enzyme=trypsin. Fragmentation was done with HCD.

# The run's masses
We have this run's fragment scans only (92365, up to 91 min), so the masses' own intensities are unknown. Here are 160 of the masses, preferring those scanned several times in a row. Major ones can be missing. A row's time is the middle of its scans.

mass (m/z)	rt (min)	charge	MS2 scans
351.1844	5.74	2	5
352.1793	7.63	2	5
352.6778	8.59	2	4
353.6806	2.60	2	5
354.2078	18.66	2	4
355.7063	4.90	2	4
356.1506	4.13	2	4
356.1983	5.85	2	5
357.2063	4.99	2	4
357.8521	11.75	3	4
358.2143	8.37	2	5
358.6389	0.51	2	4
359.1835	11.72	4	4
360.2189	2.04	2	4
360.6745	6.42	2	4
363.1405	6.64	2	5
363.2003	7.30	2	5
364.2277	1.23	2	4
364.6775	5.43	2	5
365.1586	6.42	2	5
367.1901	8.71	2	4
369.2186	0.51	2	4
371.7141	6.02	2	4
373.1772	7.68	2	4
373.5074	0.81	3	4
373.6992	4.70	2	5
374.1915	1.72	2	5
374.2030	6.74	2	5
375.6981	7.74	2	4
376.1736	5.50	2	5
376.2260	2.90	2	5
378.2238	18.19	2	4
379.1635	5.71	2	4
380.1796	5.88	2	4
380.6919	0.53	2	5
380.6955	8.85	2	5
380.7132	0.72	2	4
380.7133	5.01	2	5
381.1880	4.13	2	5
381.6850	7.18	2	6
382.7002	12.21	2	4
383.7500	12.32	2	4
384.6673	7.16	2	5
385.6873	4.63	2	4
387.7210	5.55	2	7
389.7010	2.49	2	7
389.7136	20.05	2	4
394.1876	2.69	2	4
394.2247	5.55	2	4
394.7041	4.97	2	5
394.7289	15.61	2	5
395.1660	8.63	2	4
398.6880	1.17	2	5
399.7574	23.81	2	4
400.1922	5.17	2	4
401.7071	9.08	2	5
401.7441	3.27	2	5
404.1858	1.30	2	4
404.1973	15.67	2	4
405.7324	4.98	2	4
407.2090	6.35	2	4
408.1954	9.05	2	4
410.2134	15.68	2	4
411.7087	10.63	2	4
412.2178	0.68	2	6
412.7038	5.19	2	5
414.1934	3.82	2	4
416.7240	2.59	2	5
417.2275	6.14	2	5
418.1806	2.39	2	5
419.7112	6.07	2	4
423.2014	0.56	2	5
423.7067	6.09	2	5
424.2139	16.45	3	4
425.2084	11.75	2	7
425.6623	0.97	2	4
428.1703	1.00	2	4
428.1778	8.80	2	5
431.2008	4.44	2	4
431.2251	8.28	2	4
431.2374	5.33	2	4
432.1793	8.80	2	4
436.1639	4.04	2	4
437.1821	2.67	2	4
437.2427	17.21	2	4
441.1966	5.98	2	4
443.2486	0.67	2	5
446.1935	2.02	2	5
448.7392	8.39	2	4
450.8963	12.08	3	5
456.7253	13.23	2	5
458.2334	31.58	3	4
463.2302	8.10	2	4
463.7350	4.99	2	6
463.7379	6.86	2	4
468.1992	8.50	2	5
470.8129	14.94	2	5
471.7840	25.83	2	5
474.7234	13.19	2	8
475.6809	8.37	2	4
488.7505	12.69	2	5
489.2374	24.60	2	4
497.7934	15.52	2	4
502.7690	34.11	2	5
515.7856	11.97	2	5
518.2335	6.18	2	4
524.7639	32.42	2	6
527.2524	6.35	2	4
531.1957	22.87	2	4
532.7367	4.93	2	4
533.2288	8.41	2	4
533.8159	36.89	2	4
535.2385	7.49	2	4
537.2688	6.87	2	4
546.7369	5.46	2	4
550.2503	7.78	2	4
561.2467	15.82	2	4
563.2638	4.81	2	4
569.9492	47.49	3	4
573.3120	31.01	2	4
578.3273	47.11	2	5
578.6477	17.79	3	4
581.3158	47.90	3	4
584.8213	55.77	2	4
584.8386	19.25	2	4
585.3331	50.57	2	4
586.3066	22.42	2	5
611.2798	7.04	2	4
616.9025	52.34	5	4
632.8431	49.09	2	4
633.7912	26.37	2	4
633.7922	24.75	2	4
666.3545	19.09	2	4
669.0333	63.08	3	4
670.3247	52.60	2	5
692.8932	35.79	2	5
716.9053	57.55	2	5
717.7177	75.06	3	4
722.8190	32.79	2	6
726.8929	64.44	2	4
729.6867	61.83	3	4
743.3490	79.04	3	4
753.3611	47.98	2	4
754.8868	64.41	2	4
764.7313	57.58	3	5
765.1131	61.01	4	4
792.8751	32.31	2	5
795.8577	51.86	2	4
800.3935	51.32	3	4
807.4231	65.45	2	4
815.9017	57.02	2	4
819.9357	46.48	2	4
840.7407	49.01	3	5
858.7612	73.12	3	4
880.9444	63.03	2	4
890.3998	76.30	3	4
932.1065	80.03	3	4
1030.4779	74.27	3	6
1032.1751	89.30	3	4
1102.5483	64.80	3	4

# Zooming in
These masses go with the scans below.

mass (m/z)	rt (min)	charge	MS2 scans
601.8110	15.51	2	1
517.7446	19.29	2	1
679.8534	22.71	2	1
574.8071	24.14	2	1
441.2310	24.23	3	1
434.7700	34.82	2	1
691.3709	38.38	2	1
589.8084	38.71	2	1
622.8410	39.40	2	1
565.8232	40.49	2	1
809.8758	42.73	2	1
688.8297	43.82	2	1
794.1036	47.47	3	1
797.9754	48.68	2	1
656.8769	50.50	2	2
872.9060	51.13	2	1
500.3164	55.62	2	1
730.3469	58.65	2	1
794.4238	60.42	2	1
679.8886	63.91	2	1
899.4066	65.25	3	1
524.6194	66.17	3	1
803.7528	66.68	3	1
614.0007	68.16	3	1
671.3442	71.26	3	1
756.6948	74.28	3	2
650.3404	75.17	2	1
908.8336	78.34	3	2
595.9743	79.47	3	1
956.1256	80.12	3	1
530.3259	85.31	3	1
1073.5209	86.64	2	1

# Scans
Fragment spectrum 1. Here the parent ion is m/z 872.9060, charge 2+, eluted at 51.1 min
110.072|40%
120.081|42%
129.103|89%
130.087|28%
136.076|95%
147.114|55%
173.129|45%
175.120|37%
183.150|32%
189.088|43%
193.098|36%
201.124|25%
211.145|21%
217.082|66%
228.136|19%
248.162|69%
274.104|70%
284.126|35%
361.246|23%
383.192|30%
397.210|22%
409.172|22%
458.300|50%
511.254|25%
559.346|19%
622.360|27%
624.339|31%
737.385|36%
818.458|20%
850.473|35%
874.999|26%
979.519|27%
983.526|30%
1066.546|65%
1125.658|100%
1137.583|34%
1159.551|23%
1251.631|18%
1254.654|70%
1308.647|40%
Interpretation: SEGYGNASEIDNFLTK, near certain
Assigned peaks:
  147.11 y1
  248.16 y2
  361.25 y3
  622.36 y5
  737.39 y6
  850.47 y7
  979.52 y8
  1066.55 y9
  1137.58 y10
  1251.63 y11
  1308.65 y12
  217.08 b2
  274.10 b3
  129.10 y1-H2O
  130.09 y1-NH3
  189.09 a2
  120.08 immonium F
  136.08 immonium Y

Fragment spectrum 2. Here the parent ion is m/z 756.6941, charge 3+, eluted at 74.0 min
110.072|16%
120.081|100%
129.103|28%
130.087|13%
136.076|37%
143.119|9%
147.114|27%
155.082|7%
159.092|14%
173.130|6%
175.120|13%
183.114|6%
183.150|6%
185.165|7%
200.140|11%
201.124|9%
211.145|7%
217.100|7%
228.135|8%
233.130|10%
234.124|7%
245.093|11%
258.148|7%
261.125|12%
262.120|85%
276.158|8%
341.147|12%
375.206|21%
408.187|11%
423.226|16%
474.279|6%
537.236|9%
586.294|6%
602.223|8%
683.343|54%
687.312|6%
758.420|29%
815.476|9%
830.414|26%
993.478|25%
Interpretation: FNIVSPGADM[+15.9949]NLYFPYFEK, near certain
Assigned peaks:
  147.11 y1
  276.16 y2
  423.23 y3
  586.29 y4
  683.34 y5
  830.41 y6
  993.48 y7
  262.12 b2
  375.21 b3
  474.28 b4
  129.10 y1-H2O
  130.09 y1-NH3
  258.15 y2-H2O
  245.09 b2-NH3
  234.12 a2
  155.08 PG internal
  200.14 NI-CO internal
  228.14 NI internal
  233.13 PY-CO internal
  261.13 PY internal
  341.15 PGAD internal
  537.24 PYFE internal
  120.08 immonium F
  136.08 immonium Y

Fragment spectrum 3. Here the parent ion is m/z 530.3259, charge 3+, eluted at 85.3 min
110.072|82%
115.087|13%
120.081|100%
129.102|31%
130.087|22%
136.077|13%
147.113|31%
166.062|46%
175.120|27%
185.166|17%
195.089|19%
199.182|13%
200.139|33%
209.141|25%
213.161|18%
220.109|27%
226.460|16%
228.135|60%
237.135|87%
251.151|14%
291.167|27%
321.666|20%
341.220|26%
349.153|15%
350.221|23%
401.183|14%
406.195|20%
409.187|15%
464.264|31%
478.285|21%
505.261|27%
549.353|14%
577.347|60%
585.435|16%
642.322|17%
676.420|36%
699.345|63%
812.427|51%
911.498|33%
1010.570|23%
Interpretation: FSNLISQTLLVLLK, toss-up
Assigned peaks:
  147.11 y1
  585.44 y5
  349.15 b3
  129.10 y1-H2O
  130.09 y1-NH3
  120.08 immonium F

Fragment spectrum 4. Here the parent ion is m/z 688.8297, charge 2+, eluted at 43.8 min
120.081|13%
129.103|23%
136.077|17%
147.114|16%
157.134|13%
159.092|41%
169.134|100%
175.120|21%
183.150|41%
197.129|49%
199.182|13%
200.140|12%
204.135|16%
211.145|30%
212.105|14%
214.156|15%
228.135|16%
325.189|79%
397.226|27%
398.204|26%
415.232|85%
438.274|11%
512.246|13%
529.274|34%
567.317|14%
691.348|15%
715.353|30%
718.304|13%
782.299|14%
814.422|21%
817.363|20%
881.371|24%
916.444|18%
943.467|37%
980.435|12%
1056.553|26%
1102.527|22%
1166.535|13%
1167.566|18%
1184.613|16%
Interpretation: PLWVVSEDM[+15.9949]ER, near certain
Assigned peaks:
  175.12 y1
  782.30 y6
  881.37 y7
  980.44 y8
  211.15 b2
  397.23 b3
  718.30 y6-CH4SO
  916.44 y8-CH4SO
  1102.53 y9-CH4SO
  183.15 a2
  159.09 immonium W

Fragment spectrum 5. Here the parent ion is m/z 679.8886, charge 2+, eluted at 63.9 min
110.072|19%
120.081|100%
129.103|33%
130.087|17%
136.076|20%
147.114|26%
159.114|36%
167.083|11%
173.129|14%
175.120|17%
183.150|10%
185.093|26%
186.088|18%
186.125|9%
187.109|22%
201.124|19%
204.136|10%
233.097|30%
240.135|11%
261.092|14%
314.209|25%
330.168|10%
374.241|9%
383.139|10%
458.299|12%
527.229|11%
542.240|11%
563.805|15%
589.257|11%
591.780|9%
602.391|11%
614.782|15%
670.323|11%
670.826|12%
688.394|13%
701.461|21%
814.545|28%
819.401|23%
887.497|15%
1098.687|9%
Interpretation: EMANVLVQTILK, very likely
Assigned peaks:
  147.11 y1
  602.39 y5
  701.46 y6
  814.55 y7
  1098.69 y10
  261.09 b2
  129.10 y1-H2O
  130.09 y1-NH3
  527.23 b5-H2O
  233.10 a2

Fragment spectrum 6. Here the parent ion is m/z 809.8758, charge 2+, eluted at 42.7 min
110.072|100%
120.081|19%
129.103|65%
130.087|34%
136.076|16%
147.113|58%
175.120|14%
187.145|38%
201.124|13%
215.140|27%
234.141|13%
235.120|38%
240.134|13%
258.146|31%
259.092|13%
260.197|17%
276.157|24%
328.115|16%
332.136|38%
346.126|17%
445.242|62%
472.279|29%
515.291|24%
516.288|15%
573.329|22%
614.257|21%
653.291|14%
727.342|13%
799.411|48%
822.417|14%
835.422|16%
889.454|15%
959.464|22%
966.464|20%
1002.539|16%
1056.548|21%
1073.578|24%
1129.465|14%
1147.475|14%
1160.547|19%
Interpretation: ETDIGHMFDTPVEK, near certain
Assigned peaks:
  147.11 y1
  276.16 y2
  472.28 y4
  573.33 y5
  835.42 y7
  966.46 y8
  1160.55 y10
  346.13 b3
  653.29 b6
  1147.48 b10
  129.10 y1-H2O
  130.09 y1-NH3
  258.15 y2-H2O
  328.12 b3-H2O
  1129.47 b10-H2O
  110.07 immonium H
  120.08 immonium F
Likely also present: EEFHAILEEEELK (2+, m/z 808.40): b2 259.09, y2 260.20, b5 614.26, b6 727.34, y7 889.45, y8 1002.54, y9 1073.58

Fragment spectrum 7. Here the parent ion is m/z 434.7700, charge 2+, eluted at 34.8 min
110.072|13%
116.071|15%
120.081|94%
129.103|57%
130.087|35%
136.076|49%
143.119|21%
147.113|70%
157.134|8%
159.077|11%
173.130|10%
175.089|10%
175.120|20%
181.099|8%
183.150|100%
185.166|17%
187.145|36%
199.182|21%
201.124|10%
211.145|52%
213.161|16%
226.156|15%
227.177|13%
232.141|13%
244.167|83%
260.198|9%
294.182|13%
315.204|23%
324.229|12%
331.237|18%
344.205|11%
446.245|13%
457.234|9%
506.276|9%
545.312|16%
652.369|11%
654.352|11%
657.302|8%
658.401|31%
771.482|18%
Interpretation: PLIVMAPK, near certain
Assigned peaks:
  147.11 y1
  244.17 y2
  315.20 y3
  446.25 y4
  545.31 y5
  658.40 y6
  771.48 y7
  211.15 b2
  324.23 b3
  129.10 y1-H2O
  130.09 y1-NH3
  226.16 y2-H2O
  183.15 a2
  185.17 IV-CO internal
  199.18 LI-CO internal
  213.16 IV internal
  227.18 LI internal

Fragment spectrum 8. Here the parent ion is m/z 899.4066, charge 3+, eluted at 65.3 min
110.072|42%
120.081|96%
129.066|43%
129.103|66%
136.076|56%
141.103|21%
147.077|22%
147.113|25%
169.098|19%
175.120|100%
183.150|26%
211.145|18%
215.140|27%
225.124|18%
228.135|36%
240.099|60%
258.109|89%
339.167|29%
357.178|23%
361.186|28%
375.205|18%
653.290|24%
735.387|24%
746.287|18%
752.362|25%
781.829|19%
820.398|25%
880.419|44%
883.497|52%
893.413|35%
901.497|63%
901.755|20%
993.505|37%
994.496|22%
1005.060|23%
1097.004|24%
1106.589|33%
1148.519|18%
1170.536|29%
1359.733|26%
Interpretation: EQVFSTYSDNQPGVLIQVYEGER with a calcium ion in place of two protons (+37.947 Da) (unlocalised), very likely
Assigned peaks:
  175.12 y1
  361.19 y3
  653.29 y5
  752.36 y6
  880.42 y7
  993.51 y8
  1106.59 y9
  1359.73 y12
  1097.00 y19++
  1170.54 y20++
  258.11 b2
  357.18 b3
  735.39 y13-H2O++
  240.10 b2-H2O
  339.17 b3-H2O
  893.41 p-H2O+++
  228.14 QV internal
  375.21 QVF internal
  120.08 immonium F
  136.08 immonium Y

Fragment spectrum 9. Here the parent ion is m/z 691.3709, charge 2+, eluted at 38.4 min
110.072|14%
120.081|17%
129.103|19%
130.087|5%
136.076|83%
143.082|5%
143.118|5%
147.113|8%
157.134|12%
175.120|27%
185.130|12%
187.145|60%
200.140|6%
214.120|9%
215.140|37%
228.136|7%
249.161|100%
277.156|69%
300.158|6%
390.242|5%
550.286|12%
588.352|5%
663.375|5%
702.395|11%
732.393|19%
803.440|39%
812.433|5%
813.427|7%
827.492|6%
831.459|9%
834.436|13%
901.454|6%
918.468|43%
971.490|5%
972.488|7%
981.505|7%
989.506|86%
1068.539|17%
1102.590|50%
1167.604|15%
Interpretation: TIVSFGNISSTQK, near certain
Assigned peaks:
  147.11 y1
  550.29 y5
  663.38 y6
  834.44 y8
  981.51 y9
  1068.54 y10
  1167.60 y11
  215.14 b2
  129.10 y1-H2O
  130.09 y1-NH3
  989.51 b10-NH3
  187.15 a2
  120.08 immonium F
Likely also present: LYIADTNNSVIR (2+, m/z 689.87): y1 175.12, b2 277.16, b3 390.24, y5 588.35, y6 702.40, y7 803.44, y8 918.47, y10 1102.59

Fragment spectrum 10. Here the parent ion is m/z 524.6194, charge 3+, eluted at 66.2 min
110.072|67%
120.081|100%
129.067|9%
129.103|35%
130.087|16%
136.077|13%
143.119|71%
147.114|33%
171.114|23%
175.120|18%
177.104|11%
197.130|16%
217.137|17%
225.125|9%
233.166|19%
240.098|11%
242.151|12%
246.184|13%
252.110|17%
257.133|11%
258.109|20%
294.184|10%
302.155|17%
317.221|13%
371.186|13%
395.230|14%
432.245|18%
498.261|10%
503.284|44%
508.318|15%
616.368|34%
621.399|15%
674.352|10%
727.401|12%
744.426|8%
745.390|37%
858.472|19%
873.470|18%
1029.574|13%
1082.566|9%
Interpretation: GLMLQGVEQLADAVK, toss-up; GIMLQGVEQLADAVK, toss-up
These differ only by I and L, which have the same mass.
Assigned peaks (first sequence):
  147.11 y1
  246.18 y2
  317.22 y3
  432.25 y4
  503.28 y5
  616.37 y6
  744.43 y7
  873.47 y8
  1029.57 y10
  171.11 b2
  302.16 b3
  129.10 y1-H2O
  130.09 y1-NH3
  727.40 y7-NH3
  143.12 a2
  258.11 ADA internal

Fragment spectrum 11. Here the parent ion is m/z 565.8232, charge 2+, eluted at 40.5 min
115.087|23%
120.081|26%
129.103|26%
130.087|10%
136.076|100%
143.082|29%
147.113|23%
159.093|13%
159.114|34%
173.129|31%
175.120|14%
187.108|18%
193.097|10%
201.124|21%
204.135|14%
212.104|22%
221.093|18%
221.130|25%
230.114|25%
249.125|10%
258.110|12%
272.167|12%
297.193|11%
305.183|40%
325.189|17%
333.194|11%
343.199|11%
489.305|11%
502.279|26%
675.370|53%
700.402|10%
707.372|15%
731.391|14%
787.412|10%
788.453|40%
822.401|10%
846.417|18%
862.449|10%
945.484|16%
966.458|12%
Interpretation: AASLLGEAITGK, likely; AASILGEAITGK, long shot
These differ only by I and L, which have the same mass.
Assigned peaks (first sequence):
  147.11 y1
  204.14 y2
  305.18 y3
  489.31 y5
  675.37 y7
  788.45 y8
  143.08 b2
  230.11 b3
  343.20 b4
  129.10 y1-H2O
  130.09 y1-NH3
  187.11 y2-NH3
  212.10 b3-H2O
  325.19 b4-H2O
  115.09 a2
  258.11 GEA internal

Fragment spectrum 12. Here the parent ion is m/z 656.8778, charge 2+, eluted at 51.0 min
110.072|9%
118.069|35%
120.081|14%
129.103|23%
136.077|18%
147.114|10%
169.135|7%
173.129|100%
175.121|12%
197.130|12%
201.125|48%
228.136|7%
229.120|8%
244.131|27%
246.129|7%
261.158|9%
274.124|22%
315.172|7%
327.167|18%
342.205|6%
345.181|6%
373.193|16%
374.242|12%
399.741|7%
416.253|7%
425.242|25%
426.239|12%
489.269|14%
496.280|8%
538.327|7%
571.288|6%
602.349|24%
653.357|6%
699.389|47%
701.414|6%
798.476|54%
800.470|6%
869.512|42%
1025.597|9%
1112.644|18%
Interpretation: SLSGVAPVLDLNK, near certain
Assigned peaks:
  147.11 y1
  261.16 y2
  374.24 y3
  489.27 y4
  602.35 y5
  798.48 y7
  399.74 y7++
  869.51 y8
  1025.60 y10
  1112.64 y11
  201.13 b2
  345.18 b4
  129.10 y1-H2O
  244.13 y2-NH3
  327.17 b4-H2O
  426.24 b5-H2O
  173.13 a2
  169.14 PV-CO internal
  197.13 PV internal
  228.14 LN internal
  229.12 LD internal
  342.21 LDL internal
  425.24 PVLD internal
  538.33 PVLDL internal

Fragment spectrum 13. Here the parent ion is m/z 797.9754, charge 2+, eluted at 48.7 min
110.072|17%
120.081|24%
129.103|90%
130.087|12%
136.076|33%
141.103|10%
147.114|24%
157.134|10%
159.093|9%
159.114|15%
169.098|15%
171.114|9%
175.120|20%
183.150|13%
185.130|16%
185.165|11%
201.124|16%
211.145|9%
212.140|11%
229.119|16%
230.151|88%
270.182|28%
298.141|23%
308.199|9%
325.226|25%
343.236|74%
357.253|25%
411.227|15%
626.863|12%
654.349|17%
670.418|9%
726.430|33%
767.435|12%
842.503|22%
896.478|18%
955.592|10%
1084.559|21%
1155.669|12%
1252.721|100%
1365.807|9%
Interpretation: TKIPAEITAALEPIK, near certain
Assigned peaks:
  147.11 y1
  357.25 y3
  670.42 y6
  842.50 y8
  955.59 y9
  1155.67 y11
  1252.72 y12
  626.86 y12++
  1365.81 y13
  230.15 b2
  343.24 b3
  129.10 y1-H2O
  130.09 y1-NH3
  212.14 b2-H2O
  325.23 b3-H2O
  141.10 PA-CO internal
  157.13 AL-CO internal
  169.10 PA internal
  183.15 IP-CO internal
  185.13 AL internal
  211.15 IP internal
  298.14 PAE internal
  411.23 IPAE internal

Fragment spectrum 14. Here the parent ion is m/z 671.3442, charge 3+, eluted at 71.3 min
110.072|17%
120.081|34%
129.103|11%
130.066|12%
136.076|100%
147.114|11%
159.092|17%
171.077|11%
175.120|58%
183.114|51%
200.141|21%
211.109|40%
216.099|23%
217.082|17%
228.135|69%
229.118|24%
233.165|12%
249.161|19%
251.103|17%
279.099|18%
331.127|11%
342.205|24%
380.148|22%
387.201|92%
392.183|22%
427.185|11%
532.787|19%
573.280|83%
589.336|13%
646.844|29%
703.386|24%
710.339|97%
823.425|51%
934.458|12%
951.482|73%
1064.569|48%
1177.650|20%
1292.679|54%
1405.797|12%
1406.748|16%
Interpretation: LNTDYIDLLQIHWPDR, near certain
Assigned peaks:
  175.12 y1
  387.20 y3
  573.28 y4
  710.34 y5
  823.43 y6
  951.48 y7
  1064.57 y8
  532.79 y8++
  1177.65 y9
  589.34 y9++
  1292.68 y10
  646.84 y10++
  703.39 y11++
  228.14 b2
  934.46 y7-NH3
  211.11 b2-NH3
  427.19 b4-NH3
  200.14 a2
  216.10 NT internal
  217.08 TD internal
  229.12 ID internal
  251.10 DY-CO internal
  279.10 DY internal
  331.13 NTD internal
  342.21 IDL internal
  380.15 TDY internal
  392.18 DYI internal
  110.07 immonium H
  136.08 immonium Y
  159.09 immonium W

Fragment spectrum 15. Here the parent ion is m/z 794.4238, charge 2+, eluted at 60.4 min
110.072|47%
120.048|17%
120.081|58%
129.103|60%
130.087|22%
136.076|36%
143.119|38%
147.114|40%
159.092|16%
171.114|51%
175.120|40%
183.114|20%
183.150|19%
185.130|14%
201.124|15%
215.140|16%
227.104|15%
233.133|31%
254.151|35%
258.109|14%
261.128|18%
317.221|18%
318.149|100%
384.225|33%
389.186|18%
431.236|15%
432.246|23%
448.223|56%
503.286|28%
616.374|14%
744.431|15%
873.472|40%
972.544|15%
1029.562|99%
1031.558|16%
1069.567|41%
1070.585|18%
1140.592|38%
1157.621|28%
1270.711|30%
Interpretation: GLM[+15.9949]LQGVEQLADAVK, toss-up; GIM[+15.9949]LQGVEQLADAVK, toss-up
These differ only by I and L, which have the same mass.
Assigned peaks (first sequence):
  147.11 y1
  317.22 y3
  432.25 y4
  503.29 y5
  616.37 y6
  744.43 y7
  873.47 y8
  972.54 y9
  1029.56 y10
  1157.62 y11
  1270.71 y12
  171.11 b2
  318.15 b3
  431.24 b4
  129.10 y1-H2O
  130.09 y1-NH3
  1140.59 y11-NH3
  254.15 b3-CH4SO
  143.12 a2
  185.13 LA internal
  233.13 LM[+15.9949]-CO internal
  258.11 EQ internal
  261.13 LM[+15.9949] internal
  389.19 M[+15.9949]LQ internal

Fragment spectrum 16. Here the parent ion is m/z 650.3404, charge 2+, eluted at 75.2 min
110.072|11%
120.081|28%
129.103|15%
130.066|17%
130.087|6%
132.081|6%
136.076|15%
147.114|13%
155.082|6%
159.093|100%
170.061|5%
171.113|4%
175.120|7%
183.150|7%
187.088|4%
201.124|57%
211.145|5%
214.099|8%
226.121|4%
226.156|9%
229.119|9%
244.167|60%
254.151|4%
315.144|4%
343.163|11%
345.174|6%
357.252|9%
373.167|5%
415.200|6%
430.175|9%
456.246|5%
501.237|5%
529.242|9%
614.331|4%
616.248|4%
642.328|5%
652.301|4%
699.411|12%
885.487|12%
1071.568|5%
Interpretation: DIWWQDVIPK, near certain
Assigned peaks:
  147.11 y1
  244.17 y2
  357.25 y3
  699.41 y6
  885.49 y7
  1071.57 y8
  229.12 b2
  415.20 b3
  129.10 y1-H2O
  130.09 y1-NH3
  226.16 y2-H2O
  201.12 a2
  183.15 IP-CO internal
  211.15 IP internal
  315.14 WQ internal
  343.16 QDV internal
  345.17 WW-CO internal
  373.17 WW internal
  430.18 WQD internal
  456.25 QDVI internal
  529.24 WQDV internal
  159.09 immonium W

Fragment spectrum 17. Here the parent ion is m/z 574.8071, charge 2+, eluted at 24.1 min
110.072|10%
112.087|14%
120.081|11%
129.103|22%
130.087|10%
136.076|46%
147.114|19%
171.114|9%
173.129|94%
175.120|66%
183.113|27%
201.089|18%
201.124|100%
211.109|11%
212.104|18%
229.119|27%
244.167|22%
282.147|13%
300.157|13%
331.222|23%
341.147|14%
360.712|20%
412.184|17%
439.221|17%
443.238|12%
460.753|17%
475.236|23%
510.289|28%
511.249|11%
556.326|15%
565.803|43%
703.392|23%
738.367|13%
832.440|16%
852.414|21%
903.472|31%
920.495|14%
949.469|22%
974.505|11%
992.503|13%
Interpretation: EVAEFIERR, near certain
Assigned peaks:
  175.12 y1
  331.22 y2
  360.71 y5++
  920.50 y7
  460.75 y7++
  510.29 y8++
  229.12 b2
  300.16 b3
  974.51 b8
  443.24 y3-NH3
  556.33 y4-NH3
  703.39 y5-NH3
  832.44 y6-NH3
  903.47 y7-NH3
  211.11 b2-H2O
  282.15 b3-H2O
  201.12 a2
  565.80 p-H2O++
  171.11 VA internal
  201.09 AE internal
  112.09 immonium R-NH3
  120.08 immonium F

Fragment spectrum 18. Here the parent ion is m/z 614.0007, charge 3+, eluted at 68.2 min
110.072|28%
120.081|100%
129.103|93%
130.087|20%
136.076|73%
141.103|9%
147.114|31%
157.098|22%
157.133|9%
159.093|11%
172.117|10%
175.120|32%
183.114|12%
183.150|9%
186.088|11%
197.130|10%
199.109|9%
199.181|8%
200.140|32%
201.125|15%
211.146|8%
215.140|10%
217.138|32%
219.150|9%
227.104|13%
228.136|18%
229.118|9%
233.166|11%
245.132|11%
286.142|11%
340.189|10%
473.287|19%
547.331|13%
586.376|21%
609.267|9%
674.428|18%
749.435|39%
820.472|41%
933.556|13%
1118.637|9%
Interpretation: MISYNIGQIAYLNALR, near certain
Assigned peaks:
  175.12 y1
  473.29 y4
  586.38 y5
  749.44 y6
  820.47 y7
  933.56 y8
  1118.64 y10
  245.13 b2
  609.27 b5
  217.14 a2
  136.08 immonium Y

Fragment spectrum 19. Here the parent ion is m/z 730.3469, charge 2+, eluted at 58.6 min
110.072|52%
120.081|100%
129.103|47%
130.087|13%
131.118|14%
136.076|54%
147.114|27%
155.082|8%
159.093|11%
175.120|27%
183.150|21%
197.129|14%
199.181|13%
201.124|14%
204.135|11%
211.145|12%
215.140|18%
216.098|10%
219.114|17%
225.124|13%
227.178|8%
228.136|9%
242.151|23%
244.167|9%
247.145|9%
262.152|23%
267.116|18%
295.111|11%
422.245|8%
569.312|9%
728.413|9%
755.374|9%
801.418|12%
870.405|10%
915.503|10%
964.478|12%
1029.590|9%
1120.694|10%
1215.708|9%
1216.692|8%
Interpretation: GALSNFDADFFQK, near certain
Assigned peaks:
  147.11 y1
  422.25 y3
  569.31 y4
  755.37 y6
  870.41 y7
  242.15 b3
  129.10 y1-H2O
  130.09 y1-NH3
  120.08 immonium F

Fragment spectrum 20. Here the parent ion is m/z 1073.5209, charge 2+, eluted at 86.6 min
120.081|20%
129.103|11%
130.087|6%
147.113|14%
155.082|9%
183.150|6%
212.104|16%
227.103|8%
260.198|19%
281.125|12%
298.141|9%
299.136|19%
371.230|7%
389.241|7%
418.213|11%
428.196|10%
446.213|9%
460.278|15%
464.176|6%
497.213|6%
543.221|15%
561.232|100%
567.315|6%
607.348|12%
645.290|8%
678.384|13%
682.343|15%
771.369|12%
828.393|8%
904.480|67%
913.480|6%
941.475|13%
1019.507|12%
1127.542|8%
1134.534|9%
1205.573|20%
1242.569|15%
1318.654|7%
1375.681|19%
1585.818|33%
Interpretation: PGGSFDPLGLADDPEAFAELK, near certain
Assigned peaks:
  147.11 y1
  260.20 y2
  389.24 y3
  460.28 y4
  607.35 y5
  678.38 y6
  904.48 y8
  1019.51 y9
  1134.53 y10
  1205.57 y11
  1318.65 y12
  1375.68 y13
  1585.82 y15
  155.08 b2
  212.10 b3
  299.14 b4
  561.23 b6
  771.37 b8
  828.39 b9
  941.48 b10
  1127.54 b12
  1242.57 b13
  129.10 y1-H2O
  130.09 y1-NH3
  371.23 y3-H2O
  281.13 b4-H2O
  428.20 b5-H2O
  543.22 b6-H2O
  913.48 a10
  227.10 PE internal
  298.14 PEA internal
  567.32 PLGLAD internal
  645.29 PEAFAE internal
  120.08 immonium F

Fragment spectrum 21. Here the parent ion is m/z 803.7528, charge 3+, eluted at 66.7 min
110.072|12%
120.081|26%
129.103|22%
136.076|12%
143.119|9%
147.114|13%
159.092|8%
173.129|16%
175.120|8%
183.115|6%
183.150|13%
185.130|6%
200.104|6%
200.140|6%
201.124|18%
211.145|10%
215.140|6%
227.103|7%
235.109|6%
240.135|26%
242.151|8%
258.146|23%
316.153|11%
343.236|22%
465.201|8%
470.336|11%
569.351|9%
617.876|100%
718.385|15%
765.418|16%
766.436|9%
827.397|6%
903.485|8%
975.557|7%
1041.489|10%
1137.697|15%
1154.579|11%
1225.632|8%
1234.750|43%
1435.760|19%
Interpretation: SIDFAQAAGLPLAIETAHEGLER, very likely
Assigned peaks:
  175.12 y1
  1041.49 y9
  1154.58 y10
  1225.63 y11
  1435.76 y13
  718.39 y13++
  201.12 b2
  316.15 b3
  183.12 b2-H2O
  173.13 a2
  200.10 AAG internal
  242.15 AGL internal
  110.07 immonium H
  120.08 immonium F
Likely also present: LSGLPPETVLQPLLK (2+, m/z 802.99): y1 147.11, b3 258.15, y4 470.34, y10 1137.70, y11 1234.75

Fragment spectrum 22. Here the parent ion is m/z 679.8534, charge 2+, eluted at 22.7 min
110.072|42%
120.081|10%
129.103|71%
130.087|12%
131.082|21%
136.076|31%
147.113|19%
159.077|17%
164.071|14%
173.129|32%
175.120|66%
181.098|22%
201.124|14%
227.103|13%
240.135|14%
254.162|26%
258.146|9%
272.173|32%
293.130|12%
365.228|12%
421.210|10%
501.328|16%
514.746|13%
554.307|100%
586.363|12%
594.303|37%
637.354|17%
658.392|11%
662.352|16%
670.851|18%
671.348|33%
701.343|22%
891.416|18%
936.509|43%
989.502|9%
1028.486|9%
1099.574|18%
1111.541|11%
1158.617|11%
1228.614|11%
Interpretation: none found

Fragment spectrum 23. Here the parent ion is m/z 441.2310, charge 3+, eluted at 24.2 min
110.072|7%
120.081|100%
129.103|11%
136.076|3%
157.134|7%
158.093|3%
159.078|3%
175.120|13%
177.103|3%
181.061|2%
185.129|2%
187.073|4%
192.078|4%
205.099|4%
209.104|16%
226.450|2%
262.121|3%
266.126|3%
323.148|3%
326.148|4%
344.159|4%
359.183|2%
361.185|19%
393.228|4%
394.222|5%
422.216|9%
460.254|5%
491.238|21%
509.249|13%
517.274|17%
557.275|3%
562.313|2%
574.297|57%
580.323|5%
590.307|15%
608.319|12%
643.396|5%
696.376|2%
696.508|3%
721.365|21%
Interpretation: none found

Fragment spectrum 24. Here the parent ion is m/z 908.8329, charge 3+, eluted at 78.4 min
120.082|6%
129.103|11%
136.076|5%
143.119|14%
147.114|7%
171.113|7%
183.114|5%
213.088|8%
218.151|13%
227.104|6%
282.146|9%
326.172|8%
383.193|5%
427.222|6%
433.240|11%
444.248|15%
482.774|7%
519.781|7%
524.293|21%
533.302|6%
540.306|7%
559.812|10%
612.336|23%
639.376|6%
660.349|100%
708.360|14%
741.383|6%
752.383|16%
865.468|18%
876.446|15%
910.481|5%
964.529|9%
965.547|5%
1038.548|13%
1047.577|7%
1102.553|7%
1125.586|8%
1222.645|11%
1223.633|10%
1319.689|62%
Interpretation: GIPDLPSELLVTAVPPSPTVEPAPEAK, very likely
Assigned peaks:
  147.11 y1
  218.15 y2
  444.25 y4
  612.34 y6
  741.38 y7
  1038.55 y10
  519.78 y10++
  1125.59 y11
  1222.65 y12
  1319.69 y13
  660.35 y13++
  171.11 b2
  383.19 b4
  129.10 y1-H2O
  427.22 y4-NH3
  143.12 a2
  213.09 PD internal
  227.10 EP internal
  282.15 PPS internal
  326.17 IPD internal
  540.31 PSELL internal
  639.38 PSELLV internal

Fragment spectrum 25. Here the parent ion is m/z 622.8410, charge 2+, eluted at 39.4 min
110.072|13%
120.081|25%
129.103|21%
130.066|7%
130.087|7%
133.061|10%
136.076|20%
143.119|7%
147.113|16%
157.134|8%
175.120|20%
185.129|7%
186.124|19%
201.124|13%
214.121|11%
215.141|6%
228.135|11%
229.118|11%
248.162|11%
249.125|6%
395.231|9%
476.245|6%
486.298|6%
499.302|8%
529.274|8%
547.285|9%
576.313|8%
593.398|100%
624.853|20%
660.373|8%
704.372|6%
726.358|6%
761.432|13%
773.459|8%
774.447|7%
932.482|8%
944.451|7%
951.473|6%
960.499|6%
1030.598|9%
Interpretation: LDLETTPINTK, likely
Assigned peaks:
  147.11 y1
  248.16 y2
  774.45 y7
  229.12 b2
  129.10 y1-H2O
  130.09 y1-NH3
  201.12 a2

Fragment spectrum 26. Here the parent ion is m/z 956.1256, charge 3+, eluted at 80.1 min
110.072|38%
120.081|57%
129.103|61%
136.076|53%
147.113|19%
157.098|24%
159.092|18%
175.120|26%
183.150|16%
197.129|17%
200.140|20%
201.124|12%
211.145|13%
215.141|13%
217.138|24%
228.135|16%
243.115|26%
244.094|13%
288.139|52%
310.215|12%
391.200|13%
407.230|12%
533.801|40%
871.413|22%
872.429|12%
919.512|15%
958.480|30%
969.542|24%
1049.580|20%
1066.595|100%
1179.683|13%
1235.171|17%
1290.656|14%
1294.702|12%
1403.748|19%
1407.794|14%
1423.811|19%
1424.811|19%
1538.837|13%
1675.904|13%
Interpretation: no reliable match

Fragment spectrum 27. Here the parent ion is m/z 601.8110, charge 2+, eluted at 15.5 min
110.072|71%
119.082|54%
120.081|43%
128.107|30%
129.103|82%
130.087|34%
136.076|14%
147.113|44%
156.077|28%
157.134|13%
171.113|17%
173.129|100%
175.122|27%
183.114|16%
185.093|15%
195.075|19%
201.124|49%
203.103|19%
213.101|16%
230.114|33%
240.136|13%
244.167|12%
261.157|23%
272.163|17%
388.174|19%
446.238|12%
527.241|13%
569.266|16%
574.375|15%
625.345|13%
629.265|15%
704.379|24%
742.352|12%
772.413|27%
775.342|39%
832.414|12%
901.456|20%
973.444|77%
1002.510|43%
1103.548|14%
Interpretation: VTTEFNHINK, near certain
Assigned peaks:
  147.11 y1
  261.16 y2
  625.35 y5
  772.41 y6
  901.46 y7
  1002.51 y8
  1103.55 y9
  201.12 b2
  129.10 y1-H2O
  130.09 y1-NH3
  183.11 b2-H2O
  173.13 a2
  185.09 TT-H2O internal
  203.10 TT internal
  110.07 immonium H
  120.08 immonium F

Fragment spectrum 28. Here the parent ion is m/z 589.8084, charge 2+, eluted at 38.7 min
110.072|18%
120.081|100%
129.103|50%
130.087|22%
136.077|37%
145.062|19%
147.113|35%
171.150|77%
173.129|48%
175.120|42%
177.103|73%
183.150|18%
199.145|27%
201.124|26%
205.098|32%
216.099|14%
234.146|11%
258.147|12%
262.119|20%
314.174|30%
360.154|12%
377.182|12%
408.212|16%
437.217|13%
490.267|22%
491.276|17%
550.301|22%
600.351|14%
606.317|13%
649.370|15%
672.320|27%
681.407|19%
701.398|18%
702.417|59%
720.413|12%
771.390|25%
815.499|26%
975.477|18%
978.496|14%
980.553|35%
Interpretation: SIGMAISSDGLK, very likely
Assigned peaks:
  147.11 y1
  606.32 y6
  978.50 y10
  201.12 b2
  258.15 b3
  129.10 y1-H2O
  130.09 y1-NH3
  173.13 a2
Likely also present: GFGFVTYSSSK (2+, m/z 590.29): b2 205.10, y2 234.15, b3 262.12, y4 408.21, y6 672.32, y7 771.39, y9 975.48

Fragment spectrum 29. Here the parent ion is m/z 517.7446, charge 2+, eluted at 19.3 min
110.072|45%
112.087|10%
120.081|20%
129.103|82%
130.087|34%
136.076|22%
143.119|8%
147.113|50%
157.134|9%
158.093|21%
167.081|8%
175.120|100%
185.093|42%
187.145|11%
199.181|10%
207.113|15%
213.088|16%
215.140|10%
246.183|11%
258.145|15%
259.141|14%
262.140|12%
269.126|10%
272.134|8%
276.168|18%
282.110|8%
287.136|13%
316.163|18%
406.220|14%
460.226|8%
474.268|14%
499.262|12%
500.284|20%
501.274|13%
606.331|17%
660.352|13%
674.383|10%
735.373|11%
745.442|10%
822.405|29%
Interpretation: DPSETMQVK, near certain
Assigned peaks:
  147.11 y1
  246.18 y2
  606.33 y5
  735.37 y6
  822.41 y7
  213.09 b2
  129.10 y1-H2O
  130.09 y1-NH3
  282.11 b3-H2O
  185.09 a2
  460.23 TMQV internal

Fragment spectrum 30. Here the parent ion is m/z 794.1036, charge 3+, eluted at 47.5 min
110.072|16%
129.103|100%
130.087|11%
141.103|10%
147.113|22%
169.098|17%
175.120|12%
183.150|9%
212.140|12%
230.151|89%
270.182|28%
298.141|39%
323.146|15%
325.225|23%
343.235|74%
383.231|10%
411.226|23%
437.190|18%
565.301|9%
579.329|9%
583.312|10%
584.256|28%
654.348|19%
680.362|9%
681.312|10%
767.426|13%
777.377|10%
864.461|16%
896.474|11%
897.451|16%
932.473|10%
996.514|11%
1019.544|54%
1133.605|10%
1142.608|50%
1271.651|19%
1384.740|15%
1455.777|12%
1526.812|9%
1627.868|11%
Compared with scan 13, the neutral mass is about 785.35 Da heavier. Recurring here: that scan's b2, b3 and y1. Shifted by that mass, divided by the ion's charge: scan 13's y3 to 1142.61 (y10 here), y6 to 1455.78 (y13 here), y8 to 1627.87 (y15 here), y12++ to 1019.54 (y19++ here).
Interpretation: TKIPAEITAALEPIKDNEEAVK, very likely
Assigned peaks:
  147.11 y1
  932.47 y8
  1142.61 y10
  1271.65 y11
  1384.74 y12
  1455.78 y13
  1526.81 y14
  1627.87 y15
  1019.54 y19++
  230.15 b2
  343.24 b3
  129.10 y1-H2O
  130.09 y1-NH3
  212.14 b2-H2O
  325.23 b3-H2O
  141.10 PA-CO internal
  169.10 PA internal
  298.14 PAE internal
  411.23 IPAE internal
  583.31 PAEITA internal

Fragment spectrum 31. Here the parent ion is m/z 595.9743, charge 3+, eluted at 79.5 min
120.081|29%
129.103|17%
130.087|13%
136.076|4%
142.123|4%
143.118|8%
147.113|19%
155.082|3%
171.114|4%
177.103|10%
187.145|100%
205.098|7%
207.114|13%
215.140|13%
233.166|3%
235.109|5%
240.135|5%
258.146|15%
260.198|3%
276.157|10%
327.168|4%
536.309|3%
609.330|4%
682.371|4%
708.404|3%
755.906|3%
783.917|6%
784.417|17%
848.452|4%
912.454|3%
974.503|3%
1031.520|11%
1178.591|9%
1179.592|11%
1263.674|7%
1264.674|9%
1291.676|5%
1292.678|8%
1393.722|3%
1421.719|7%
Interpretation: SFTPTQVLGM[+15.9949]VFSDLK, very likely
Assigned peaks:
  147.11 y1
  260.20 y2
  609.33 y5
  912.45 y8
  235.11 b2
  129.10 y1-H2O
  130.09 y1-NH3
  848.45 y8-CH4SO
  207.11 a2
  327.17 PTQ internal
  120.08 immonium F

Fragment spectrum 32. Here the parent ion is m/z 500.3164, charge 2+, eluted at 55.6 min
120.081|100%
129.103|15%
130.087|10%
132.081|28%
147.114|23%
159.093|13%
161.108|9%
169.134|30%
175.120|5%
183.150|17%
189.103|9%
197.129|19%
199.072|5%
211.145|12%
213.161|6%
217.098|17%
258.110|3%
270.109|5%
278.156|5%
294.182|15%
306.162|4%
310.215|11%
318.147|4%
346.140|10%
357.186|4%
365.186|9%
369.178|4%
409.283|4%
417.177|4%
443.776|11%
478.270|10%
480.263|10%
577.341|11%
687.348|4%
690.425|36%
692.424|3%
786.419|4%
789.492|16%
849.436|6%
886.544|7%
Interpretation: LPVLVLSMK, near certain
Assigned peaks:
  147.11 y1
  278.16 y2
  365.19 y3
  478.27 y4
  577.34 y5
  690.43 y6
  789.49 y7
  886.54 y8
  443.78 y8++
  211.15 b2
  310.22 b3
  129.10 y1-H2O
  130.09 y1-NH3
  183.15 a2
  409.28 PVLV internal

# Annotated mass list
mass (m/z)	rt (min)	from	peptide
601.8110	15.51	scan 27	VTTEFNHINK
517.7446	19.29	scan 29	DPSETMQVK
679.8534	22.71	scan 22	unknown
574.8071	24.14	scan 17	EVAEFIERR
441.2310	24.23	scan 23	unknown
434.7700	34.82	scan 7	PLIVMAPK
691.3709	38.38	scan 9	TIVSFGNISSTQK
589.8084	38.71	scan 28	SIGMAISSDGLK
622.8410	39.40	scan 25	LDLETTPINTK (uncertain)
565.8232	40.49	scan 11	AASLLGEAITGK (I or L uncertain)
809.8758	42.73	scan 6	ETDIGHMFDTPVEK
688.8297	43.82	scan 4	PLWVVSEDM[+15.9949]ER
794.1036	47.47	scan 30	TKIPAEITAALEPIKDNEEAVK
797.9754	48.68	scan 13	TKIPAEITAALEPIK
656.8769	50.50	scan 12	SLSGVAPVLDLNK
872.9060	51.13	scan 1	SEGYGNASEIDNFLTK
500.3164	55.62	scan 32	LPVLVLSMK
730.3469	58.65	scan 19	GALSNFDADFFQK
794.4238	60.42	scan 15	GLM[+15.9949]LQGVEQLADAVK (I or L uncertain)
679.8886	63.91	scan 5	EMANVLVQTILK
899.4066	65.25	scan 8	EQVFSTYSDNQPGVLIQVYEGER + a calcium ion in place of two protons (+37.947 Da) (site open)
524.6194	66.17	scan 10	GLMLQGVEQLADAVK (I or L uncertain)
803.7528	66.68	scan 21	SIDFAQAAGLPLAIETAHEGLER
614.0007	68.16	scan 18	MISYNIGQIAYLNALR
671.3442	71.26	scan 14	LNTDYIDLLQIHWPDR
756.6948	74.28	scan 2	FNIVSPGADM[+15.9949]NLYFPYFEK
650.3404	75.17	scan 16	DIWWQDVIPK
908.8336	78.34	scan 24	GIPDLPSELLVTAVPPSPTVEPAPEAK
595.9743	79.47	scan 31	SFTPTQVLGM[+15.9949]VFSDLK
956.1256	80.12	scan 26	unknown
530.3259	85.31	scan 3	FSNLISQTLLVLLK (uncertain)
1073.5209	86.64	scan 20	PGGSFDPLGLADDPEAFAELK